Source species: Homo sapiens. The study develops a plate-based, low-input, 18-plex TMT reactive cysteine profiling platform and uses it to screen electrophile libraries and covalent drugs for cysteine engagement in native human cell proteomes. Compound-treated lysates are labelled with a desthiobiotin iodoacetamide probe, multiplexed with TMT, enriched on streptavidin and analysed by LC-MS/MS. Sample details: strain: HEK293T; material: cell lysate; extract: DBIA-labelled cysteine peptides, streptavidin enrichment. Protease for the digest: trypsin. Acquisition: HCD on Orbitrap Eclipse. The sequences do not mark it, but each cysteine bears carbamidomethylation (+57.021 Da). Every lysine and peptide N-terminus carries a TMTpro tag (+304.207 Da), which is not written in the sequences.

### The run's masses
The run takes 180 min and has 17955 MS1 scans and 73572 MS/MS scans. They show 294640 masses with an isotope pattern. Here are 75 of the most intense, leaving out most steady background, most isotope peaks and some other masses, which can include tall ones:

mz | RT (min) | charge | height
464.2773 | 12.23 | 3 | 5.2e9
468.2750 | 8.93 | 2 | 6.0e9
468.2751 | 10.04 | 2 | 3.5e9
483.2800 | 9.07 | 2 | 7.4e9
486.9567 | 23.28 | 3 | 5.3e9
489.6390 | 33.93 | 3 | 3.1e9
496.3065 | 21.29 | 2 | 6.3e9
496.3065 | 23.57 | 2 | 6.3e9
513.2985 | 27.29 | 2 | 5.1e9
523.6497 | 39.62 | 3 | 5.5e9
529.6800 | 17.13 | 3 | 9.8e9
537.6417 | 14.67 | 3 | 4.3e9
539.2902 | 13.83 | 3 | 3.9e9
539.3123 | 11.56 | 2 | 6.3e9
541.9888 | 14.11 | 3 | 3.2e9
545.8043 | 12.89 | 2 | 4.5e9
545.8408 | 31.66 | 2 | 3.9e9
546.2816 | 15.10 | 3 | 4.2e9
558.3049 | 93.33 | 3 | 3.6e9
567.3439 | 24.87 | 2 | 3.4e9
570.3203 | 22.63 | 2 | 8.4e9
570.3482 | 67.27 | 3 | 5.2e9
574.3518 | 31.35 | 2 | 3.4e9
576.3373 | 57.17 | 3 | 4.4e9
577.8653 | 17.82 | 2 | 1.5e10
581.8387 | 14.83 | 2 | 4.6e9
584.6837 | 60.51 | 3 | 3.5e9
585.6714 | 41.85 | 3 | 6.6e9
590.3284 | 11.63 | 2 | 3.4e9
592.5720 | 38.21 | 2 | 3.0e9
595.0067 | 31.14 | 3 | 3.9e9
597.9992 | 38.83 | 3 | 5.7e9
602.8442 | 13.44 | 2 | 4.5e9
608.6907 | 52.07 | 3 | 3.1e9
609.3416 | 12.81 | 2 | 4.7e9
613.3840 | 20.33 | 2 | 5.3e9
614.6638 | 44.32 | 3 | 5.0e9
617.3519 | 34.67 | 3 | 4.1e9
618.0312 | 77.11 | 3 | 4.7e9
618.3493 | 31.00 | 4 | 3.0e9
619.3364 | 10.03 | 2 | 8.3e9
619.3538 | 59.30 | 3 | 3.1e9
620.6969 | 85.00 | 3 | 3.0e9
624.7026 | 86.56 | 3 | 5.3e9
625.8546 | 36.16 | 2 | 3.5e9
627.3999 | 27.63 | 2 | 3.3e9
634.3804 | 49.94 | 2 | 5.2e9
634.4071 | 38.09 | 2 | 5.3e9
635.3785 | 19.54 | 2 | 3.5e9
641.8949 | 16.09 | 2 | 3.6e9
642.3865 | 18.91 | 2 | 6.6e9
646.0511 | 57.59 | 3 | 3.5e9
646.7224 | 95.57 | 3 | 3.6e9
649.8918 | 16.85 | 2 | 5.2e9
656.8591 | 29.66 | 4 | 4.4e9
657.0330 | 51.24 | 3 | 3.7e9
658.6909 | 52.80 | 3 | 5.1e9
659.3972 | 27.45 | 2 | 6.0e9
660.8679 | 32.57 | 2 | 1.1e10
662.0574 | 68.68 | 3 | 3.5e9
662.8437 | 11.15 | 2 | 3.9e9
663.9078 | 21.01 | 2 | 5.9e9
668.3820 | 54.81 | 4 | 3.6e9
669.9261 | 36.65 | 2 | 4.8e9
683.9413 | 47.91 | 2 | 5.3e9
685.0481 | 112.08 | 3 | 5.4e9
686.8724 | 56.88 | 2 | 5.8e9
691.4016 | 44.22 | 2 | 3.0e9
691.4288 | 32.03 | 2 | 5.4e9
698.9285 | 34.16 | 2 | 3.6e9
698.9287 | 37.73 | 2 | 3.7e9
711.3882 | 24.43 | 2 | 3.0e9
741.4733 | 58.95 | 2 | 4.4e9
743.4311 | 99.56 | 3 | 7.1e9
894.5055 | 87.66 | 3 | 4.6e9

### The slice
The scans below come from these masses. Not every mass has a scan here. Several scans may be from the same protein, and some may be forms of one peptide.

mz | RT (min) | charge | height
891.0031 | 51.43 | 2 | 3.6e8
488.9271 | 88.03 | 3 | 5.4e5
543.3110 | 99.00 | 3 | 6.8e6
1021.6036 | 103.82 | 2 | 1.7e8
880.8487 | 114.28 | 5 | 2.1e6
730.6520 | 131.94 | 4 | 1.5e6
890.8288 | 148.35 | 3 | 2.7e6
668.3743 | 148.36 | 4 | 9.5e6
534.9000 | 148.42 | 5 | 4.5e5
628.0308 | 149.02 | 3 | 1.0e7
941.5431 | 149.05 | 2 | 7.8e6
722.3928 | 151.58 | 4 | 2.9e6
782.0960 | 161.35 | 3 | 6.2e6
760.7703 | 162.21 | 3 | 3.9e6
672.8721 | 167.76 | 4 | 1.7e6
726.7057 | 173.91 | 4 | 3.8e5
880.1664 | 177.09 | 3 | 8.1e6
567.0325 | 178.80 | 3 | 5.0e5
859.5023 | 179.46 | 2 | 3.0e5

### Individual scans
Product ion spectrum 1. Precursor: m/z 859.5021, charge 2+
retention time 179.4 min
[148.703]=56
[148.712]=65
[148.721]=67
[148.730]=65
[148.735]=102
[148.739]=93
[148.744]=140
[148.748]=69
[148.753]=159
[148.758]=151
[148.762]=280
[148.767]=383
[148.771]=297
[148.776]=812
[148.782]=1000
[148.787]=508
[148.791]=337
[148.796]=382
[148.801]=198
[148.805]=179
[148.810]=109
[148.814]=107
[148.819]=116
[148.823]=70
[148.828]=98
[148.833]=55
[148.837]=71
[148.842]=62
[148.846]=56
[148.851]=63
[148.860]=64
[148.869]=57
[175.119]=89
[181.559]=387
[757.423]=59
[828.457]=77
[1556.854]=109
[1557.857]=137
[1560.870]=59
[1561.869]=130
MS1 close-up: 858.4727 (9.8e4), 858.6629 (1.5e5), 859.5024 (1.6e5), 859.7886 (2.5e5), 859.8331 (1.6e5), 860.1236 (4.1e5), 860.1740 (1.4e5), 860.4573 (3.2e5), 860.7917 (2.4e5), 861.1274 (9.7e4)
Ions assigned:
175.119	y1
757.423	b4
828.457	b5
Proposed peptide: SFFAALVAAFTLR
Confidence: good, 90%
Other possibilities: none
Protein: H(+)/Cl(-) exchange transporter 4 (CLCN4, P51793) (or a close relative)

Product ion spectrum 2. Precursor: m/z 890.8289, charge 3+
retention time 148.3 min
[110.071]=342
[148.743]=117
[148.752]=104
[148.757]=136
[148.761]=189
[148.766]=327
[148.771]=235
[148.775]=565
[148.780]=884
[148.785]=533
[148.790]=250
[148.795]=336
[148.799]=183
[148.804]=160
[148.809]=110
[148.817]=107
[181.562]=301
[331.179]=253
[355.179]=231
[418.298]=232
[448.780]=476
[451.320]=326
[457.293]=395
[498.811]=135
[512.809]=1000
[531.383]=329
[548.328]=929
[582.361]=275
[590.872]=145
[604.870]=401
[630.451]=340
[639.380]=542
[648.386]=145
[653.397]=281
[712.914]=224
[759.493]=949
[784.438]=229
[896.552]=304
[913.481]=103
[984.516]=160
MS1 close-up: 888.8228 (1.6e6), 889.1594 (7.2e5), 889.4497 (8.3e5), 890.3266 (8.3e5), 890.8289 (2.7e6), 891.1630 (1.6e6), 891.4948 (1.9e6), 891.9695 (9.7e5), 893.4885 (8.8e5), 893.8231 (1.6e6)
Ions assigned:
451.320	y1
582.361	y2
653.397	y3
784.438	y4
913.481	y5
984.516	y6
418.298	b1
531.383	b2
630.451	b3
759.493	b4
896.552	b5
448.780	b5^2
512.809	b6^2
548.328	b7^2
604.870	b8^2
648.386	b9^2
639.380	b9-H2O^2
712.914	b10-H2O^2
110.071	imm(H)
Proposed peptide: LLVEHQAISFMLAEMAMK
Confidence: firm, 99%
Other possibilities: none
Protein: Medium-chain specific acyl-CoA dehydrogenase, mitochondrial (ACADM, P11310)

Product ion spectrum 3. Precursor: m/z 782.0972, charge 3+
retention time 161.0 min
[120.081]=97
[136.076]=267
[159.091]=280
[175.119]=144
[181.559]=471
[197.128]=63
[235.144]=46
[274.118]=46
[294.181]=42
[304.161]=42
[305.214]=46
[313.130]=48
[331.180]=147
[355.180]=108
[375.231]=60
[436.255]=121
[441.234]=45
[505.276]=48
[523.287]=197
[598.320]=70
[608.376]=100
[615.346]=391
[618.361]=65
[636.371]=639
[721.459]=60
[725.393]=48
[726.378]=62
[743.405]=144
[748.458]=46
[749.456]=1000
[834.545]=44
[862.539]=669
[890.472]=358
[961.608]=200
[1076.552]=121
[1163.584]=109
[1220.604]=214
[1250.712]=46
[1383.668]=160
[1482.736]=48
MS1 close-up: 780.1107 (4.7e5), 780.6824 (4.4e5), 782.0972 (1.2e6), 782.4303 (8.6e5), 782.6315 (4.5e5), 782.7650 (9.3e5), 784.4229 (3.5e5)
Ions assigned:
175.119	y1
304.161	y2
615.346	y5
743.405	y6
890.472	y7
1076.552	y8
1163.584	y9
1220.604	y10
1383.668	y11
1482.736	y12
436.255	b1
523.287	b2
636.371	b3
749.456	b4
862.539	b5
961.608	b6
598.320	y5-NH3
725.393	y6-H2O
726.378	y6-NH3
505.276	b2-H2O
618.361	b3-H2O
1250.712	b9-H2O
608.376	a3
721.459	a4
834.545	a5
274.118	SW internal
441.234	PTIE internal
120.081	imm(F)
136.076	imm(Y)
159.091	imm(W)
305.214	cleaved tag
Proposed peptide: MSLLLVYGSWFQPTIER
Confidence: firm, 99%
Other possibilities: none
Protein: WD repeat-containing protein 43 (WDR43, Q15061)

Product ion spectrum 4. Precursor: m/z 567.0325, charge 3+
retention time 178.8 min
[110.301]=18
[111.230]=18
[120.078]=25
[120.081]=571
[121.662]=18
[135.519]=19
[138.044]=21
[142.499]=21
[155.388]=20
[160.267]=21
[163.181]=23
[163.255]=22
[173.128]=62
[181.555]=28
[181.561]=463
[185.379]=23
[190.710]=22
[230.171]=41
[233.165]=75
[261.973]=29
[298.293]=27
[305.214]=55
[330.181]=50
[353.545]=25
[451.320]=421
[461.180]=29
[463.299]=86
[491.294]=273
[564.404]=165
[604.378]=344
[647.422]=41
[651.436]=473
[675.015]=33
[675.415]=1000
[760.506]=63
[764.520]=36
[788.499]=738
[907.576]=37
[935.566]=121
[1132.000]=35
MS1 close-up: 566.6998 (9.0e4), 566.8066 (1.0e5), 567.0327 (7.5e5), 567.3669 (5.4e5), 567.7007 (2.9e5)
Ions assigned:
451.320	y1
564.404	y2
651.436	y3
764.520	y4
491.294	b1
604.378	b2
675.415	b3
788.499	b4
935.566	b5
463.299	a1
647.422	a3
760.506	a4
907.576	a5
120.081	imm(F)
305.214	cleaved tag
Proposed peptide: WLALFLSLK
Confidence: firm, 99%
Other possibilities: none
Protein: Chromatin-remodeling ATPase INO80 (INO80, Q9ULG1)

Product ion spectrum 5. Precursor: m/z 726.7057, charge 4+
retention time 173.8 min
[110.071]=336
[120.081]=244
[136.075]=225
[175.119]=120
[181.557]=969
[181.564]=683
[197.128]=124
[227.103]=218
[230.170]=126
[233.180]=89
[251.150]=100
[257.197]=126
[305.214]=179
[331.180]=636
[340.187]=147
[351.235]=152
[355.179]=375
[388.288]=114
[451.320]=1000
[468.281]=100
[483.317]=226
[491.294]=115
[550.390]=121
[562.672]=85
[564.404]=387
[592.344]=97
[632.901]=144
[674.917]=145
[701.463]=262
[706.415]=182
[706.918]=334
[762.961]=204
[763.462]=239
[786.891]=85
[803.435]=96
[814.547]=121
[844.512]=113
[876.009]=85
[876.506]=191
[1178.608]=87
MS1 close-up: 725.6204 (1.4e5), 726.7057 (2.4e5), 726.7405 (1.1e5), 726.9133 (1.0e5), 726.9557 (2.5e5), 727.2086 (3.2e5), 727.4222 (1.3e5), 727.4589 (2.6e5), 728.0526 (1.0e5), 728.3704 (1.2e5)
Ions assigned:
451.320	y1
564.404	y2
701.463	y3
351.235	y3^2
814.547	y4
483.317	b3^2
632.901	b5^2
706.415	b6^2
762.961	b7^2
876.009	b9^2
340.187	LPE internal
110.071	imm(H)
305.214	cleaved tag
763.462	b7^2 isotope
Proposed peptide: KLDLWM[Oxidation]LPEILIIHLK
Confidence: firm, 99%
Other possibilities: none
Protein: Ubiquitin carboxyl-terminal hydrolase 11 (USP11, P51784)

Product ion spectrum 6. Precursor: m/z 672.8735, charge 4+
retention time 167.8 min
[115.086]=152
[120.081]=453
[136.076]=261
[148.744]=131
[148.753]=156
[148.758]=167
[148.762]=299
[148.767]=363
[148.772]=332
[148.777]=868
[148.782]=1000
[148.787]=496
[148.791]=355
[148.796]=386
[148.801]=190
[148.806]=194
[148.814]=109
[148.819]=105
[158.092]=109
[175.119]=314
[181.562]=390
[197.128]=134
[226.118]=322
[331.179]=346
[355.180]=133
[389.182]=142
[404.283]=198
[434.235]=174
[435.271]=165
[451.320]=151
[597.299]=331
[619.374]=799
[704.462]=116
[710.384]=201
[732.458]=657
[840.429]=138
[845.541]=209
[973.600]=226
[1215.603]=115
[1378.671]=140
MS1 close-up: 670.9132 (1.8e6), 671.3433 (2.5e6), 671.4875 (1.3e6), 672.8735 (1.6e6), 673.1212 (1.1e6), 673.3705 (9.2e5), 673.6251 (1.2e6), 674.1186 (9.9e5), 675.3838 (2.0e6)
Ions assigned:
175.119	y1
434.235	y4
597.299	y5
710.384	y6
404.283	b1
619.374	b3
732.458	b4
845.541	b5
973.600	b6
158.092	y1-NH3
704.462	a4
389.182	PQY internal
120.081	imm(F)
136.076	imm(Y)
Proposed peptide: VTNLLQLPQYFDLEIYTTGR
Confidence: good, 90%
Other possibilities: none
Protein: Cohesin subunit SA-2 (STAG2, Q8N3U4)

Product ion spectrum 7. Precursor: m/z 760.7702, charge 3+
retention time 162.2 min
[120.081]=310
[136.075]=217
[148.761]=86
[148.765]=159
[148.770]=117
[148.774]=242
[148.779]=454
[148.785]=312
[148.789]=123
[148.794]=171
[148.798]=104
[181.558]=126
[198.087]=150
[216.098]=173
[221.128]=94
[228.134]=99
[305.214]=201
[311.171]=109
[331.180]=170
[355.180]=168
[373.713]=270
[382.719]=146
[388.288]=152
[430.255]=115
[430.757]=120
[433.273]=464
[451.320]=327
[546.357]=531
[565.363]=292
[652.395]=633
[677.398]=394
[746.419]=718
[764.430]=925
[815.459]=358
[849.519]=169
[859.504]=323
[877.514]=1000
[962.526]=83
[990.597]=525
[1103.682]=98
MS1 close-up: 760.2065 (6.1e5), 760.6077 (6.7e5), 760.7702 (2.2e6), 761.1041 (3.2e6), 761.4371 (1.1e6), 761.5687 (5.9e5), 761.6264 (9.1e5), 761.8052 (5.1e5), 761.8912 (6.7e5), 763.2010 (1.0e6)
Ions assigned:
451.320	y1
565.363	y2
652.395	y3
815.459	y4
962.526	y5
433.273	b1
546.357	b2
677.398	b3
764.430	b4
877.514	b5
990.597	b6
1103.682	b7
746.419	b4-H2O
859.504	b5-H2O
849.519	a5
198.087	NT-H2O internal
216.098	NT internal
228.134	IN internal
120.081	imm(F)
136.075	imm(Y)
305.214	cleaved tag
Proposed peptide: QLMSLIINTFYSNK
Confidence: firm, 99%
Other possibilities: none
Protein: Heat shock protein HSP 90-alpha (HSP90AA1, P07900) (or a close relative)

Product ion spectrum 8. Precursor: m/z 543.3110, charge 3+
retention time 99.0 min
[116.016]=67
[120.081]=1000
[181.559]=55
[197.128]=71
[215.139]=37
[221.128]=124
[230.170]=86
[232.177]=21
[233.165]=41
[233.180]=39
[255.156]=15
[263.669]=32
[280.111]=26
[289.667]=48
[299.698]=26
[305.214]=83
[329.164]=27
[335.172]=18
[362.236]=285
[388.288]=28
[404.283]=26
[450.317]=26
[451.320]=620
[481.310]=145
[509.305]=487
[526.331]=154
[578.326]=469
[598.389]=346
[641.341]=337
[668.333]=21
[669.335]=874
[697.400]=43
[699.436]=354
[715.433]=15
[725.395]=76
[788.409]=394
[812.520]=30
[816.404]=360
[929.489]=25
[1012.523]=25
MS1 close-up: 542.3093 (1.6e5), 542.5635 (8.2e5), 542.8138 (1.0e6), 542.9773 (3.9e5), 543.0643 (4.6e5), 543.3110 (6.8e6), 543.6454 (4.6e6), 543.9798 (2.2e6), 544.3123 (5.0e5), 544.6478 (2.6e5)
Ions assigned:
451.320	y1
598.389	y2
299.698	y2^2
699.436	y3
812.520	y4
362.236	b1
509.305	b2
669.335	b3
816.404	b4
929.489	b5
1012.523	b6-H2O
481.310	a2
641.341	a3
788.409	a4
197.128	IT-H2O internal
215.139	IT internal
120.081	imm(F)
305.214	cleaved tag
Proposed peptide: GFCFITFK
Confidence: firm, 99%
Other possibilities: none
Protein: Heterogeneous nuclear ribonucleoprotein D0 (HNRNPD, Q14103)

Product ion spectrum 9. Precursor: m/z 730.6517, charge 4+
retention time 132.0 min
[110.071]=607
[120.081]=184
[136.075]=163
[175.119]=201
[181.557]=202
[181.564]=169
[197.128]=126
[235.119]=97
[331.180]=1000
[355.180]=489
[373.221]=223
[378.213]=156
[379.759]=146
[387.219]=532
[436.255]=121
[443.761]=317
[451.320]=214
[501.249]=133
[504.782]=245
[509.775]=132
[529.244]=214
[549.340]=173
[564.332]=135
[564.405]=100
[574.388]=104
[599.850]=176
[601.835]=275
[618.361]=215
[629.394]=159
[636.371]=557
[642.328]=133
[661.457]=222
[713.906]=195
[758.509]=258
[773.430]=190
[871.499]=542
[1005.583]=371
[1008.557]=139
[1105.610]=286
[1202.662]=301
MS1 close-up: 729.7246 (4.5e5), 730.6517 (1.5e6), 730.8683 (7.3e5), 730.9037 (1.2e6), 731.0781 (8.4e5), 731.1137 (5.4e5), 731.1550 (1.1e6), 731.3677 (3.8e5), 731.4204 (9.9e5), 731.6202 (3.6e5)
Ions assigned:
175.119	y1
871.499	y9
1008.557	y10
504.782	y10^2
1105.610	y11
1202.662	y12
601.835	y12^2
436.255	b1
549.340	b2
636.371	b3
773.430	b4
387.219	b4^2
443.761	b5^2
564.332	b7^2
599.850	b8^2
713.906	b10^2
618.361	b3-H2O
378.213	b4-H2O^2
235.119	PH internal
110.071	imm(H)
136.075	imm(Y)
Proposed peptide: MLSHLLQALDYGAPPHGGIALGLDR
Confidence: firm, 99%
Other possibilities: none
Protein: Aspartate--tRNA ligase, mitochondrial (DARS2, Q6PI48)

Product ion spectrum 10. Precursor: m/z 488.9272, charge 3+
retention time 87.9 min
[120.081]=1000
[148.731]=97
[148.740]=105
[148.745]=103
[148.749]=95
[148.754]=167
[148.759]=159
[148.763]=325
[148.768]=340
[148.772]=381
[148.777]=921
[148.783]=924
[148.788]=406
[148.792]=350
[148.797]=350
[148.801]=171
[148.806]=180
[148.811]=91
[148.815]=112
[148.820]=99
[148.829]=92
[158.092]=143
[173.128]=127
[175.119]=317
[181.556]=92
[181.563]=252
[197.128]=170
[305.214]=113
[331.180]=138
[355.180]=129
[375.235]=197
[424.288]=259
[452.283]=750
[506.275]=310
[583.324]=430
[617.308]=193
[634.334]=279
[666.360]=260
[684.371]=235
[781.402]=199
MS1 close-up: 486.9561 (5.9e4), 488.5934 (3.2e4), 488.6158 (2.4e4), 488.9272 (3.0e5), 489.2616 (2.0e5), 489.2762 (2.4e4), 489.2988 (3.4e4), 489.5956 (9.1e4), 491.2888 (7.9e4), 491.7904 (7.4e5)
Ions assigned:
175.119	y1
375.235	y3
506.275	y4
634.334	y5
781.402	y6
452.283	b1
583.324	b2
684.371	b3
158.092	y1-NH3
617.308	y5-NH3
666.360	b3-H2O
424.288	a1
120.081	imm(F)
305.214	cleaved tag
Proposed peptide: FMTFQMSLR
Confidence: firm, 99%
Other possibilities: none
Protein: Cohesin subunit SA-2 (STAG2, Q8N3U4)

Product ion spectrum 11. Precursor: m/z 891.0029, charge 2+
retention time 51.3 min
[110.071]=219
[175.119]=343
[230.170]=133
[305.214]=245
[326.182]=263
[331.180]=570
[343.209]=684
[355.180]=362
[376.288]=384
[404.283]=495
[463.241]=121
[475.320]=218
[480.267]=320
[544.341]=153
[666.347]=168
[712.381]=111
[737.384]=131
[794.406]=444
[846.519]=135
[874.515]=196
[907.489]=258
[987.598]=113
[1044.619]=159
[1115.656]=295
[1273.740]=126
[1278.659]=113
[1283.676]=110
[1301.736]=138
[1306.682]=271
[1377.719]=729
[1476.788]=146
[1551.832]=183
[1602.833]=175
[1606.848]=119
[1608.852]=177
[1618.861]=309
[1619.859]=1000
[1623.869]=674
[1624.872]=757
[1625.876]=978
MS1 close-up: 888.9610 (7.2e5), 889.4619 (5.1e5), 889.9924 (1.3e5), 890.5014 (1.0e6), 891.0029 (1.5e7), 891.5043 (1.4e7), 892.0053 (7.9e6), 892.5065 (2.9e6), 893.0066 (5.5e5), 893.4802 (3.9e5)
Ions assigned:
175.119	y1
404.283	b1
846.519	b5
376.288	a1
305.214	cleaved tag
Proposed peptide: VSELIIPTM[Oxidation]ETAR as its M+1 isotope
Confidence: speculative, 25%
Other possibilities: other (fair, 75%)
Protein: Dynein axonemal heavy chain 3 (DNAH3, Q8TD57), if the peptide is right

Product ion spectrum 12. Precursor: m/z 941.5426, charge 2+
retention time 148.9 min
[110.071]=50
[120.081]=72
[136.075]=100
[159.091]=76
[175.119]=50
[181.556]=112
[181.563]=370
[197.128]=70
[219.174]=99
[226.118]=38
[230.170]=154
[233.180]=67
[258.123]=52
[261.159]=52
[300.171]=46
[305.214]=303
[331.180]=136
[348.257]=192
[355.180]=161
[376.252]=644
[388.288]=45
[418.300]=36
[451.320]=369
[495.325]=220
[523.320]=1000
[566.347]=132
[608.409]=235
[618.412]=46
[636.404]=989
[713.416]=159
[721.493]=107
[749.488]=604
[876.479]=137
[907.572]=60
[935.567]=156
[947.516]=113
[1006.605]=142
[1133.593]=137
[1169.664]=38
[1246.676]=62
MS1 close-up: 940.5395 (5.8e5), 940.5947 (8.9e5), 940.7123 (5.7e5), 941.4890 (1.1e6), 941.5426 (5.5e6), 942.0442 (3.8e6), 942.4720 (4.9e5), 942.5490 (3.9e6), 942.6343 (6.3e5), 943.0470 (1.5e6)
Ions assigned:
451.320	y1
566.347	y2
713.416	y3
876.479	y4
947.516	y5
1133.593	y6
1246.676	y7
376.252	b1
523.320	b2
636.404	b3
749.488	b4
935.567	b5
1006.605	b6
1169.664	b7
348.257	a1
495.325	a2
608.409	a3
721.493	a4
907.572	a5
258.123	WA internal
261.159	FL internal
300.171	IW internal
120.081	imm(F)
136.075	imm(Y)
159.091	imm(W)
305.214	cleaved tag
Proposed peptide: AFLIWAYFDK
Confidence: firm, 99%
Other possibilities: none
Protein: m-AAA protease-interacting protein 1, mitochondrial (MAIP1, Q8WWC4)

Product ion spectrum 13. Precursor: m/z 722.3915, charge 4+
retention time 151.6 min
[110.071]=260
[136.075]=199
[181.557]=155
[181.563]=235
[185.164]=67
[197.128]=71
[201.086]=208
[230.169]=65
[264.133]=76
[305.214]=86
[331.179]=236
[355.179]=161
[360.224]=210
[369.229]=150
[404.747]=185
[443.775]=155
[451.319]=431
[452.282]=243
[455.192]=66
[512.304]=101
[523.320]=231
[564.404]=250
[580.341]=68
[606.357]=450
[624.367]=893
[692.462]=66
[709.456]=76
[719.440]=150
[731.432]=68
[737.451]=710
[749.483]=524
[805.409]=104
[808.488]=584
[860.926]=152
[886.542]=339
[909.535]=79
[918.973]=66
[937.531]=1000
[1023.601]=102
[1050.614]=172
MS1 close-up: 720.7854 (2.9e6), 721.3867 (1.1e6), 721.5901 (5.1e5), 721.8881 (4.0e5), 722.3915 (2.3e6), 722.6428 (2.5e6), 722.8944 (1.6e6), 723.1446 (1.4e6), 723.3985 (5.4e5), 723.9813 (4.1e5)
Ions assigned:
451.319	y1
564.404	y2
692.462	y3
749.483	y4
886.542	y5
443.775	y5^2
1023.601	y6
512.304	y6^2
805.409	y10^2
918.973	y12^2
452.282	b1
523.320	b2
624.367	b3
737.451	b4
808.488	b5
937.531	b6
1050.614	b7
860.926	y11-NH3^2
606.357	b3-H2O
719.440	b4-H2O
709.456	a4
909.535	a6
201.086	AE internal
455.192	QYY internal
110.071	imm(H)
136.075	imm(Y)
305.214	cleaved tag
Proposed peptide: FATLAELVQYYMEHHGQLK
Confidence: firm, 99%
Other possibilities: none
Protein: Tyrosine-protein phosphatase non-receptor type 11 (PTPN11, Q06124)

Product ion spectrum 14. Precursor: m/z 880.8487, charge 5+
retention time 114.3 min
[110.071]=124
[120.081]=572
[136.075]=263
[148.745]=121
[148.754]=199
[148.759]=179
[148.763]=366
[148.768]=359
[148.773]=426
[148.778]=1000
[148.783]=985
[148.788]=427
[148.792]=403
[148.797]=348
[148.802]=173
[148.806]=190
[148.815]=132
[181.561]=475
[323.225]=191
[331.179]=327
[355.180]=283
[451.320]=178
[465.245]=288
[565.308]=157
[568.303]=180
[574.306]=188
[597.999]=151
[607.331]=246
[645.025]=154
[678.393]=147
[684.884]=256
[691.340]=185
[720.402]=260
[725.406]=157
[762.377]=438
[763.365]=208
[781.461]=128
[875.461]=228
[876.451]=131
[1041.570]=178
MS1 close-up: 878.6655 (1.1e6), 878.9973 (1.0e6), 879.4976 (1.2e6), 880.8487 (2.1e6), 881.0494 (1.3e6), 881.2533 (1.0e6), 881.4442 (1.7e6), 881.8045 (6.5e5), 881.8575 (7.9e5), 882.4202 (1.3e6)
Ions assigned: none made
Proposed peptide: no reliable match

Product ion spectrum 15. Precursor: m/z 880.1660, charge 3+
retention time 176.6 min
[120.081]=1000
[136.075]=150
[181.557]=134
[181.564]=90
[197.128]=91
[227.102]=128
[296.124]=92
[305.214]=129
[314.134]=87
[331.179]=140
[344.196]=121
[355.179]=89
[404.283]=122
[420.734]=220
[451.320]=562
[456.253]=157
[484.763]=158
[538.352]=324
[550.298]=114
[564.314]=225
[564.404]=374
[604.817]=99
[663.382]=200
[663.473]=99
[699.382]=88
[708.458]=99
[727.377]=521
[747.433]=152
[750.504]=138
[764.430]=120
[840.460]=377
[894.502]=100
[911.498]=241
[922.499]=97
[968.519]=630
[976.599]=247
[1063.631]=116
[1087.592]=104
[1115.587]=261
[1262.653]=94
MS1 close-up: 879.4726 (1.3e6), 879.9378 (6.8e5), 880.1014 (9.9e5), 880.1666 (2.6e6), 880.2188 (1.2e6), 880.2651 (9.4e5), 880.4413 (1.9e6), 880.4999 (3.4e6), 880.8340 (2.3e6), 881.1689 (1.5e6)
Ions assigned:
451.320	y1
564.404	y2
663.473	y3
750.504	y4
976.599	y6
1063.631	y7
404.283	b1
564.314	b2
727.377	b3
840.460	b4
911.498	b5
968.519	b6
1115.587	b7
1262.653	b8
699.382	a3
1087.592	a7
227.102	PE internal
296.124	SPE-H2O internal
314.134	SPE internal
120.081	imm(F)
136.075	imm(Y)
305.214	cleaved tag
Proposed peptide: VCYIAGFFLTVSPESVLK
Confidence: firm, 99%
Other possibilities: none
Protein: Adenosine kinase (ADK, P55263)

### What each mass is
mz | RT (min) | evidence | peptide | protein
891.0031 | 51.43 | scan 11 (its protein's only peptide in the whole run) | VSELIIPTM[Oxidation]ETAR as its M+1 isotope (only a guess) | DNAH3, if the peptide is right (rests on one peptide)
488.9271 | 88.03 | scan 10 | FMTFQMSLR | STAG2
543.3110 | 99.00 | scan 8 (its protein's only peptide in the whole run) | GFCFITFK | HNRNPD (rests on one peptide)
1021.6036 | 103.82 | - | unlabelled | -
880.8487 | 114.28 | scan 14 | unlabelled | -
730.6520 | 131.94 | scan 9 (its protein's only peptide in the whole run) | MLSHLLQALDYGAPPHGGIALGLDR | DARS2 (rests on one peptide)
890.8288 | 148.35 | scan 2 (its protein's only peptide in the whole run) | LLVEHQAISFMLAEMAMK | ACADM (rests on one peptide)
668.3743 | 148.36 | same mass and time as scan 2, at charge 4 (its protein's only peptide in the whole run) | LLVEHQAISFMLAEMAMK | ACADM (rests on one peptide)
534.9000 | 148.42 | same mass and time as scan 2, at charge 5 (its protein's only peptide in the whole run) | LLVEHQAISFMLAEMAMK | ACADM (rests on one peptide)
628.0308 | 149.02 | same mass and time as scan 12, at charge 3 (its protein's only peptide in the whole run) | AFLIWAYFDK | MAIP1 (rests on one peptide)
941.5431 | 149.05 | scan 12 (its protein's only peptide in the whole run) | AFLIWAYFDK | MAIP1 (rests on one peptide)
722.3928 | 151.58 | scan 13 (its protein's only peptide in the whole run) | FATLAELVQYYMEHHGQLK | PTPN11 (rests on one peptide)
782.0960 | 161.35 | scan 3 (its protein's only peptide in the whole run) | MSLLLVYGSWFQPTIER | WDR43 (rests on one peptide)
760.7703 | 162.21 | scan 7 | QLMSLIINTFYSNK | HSP90AA1 (or a close relative)
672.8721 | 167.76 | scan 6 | VTNLLQLPQYFDLEIYTTGR | STAG2
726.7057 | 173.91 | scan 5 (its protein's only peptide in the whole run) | KLDLWM[Oxidation]LPEILIIHLK | USP11 (rests on one peptide)
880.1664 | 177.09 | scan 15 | VCYIAGFFLTVSPESVLK | ADK
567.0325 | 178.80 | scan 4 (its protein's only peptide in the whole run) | WLALFLSLK | INO80 (rests on one peptide)
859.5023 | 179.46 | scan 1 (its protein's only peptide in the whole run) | SFFAALVAAFTLR | CLCN4 (or a close relative) (rests on one peptide)

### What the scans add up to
- Scans 6 and 10: 2 peptides of Cohesin subunit SA-2 (STAG2, Q8N3U4). These scans cover residues 585-604 and 1025-1033 of its 1231 residues.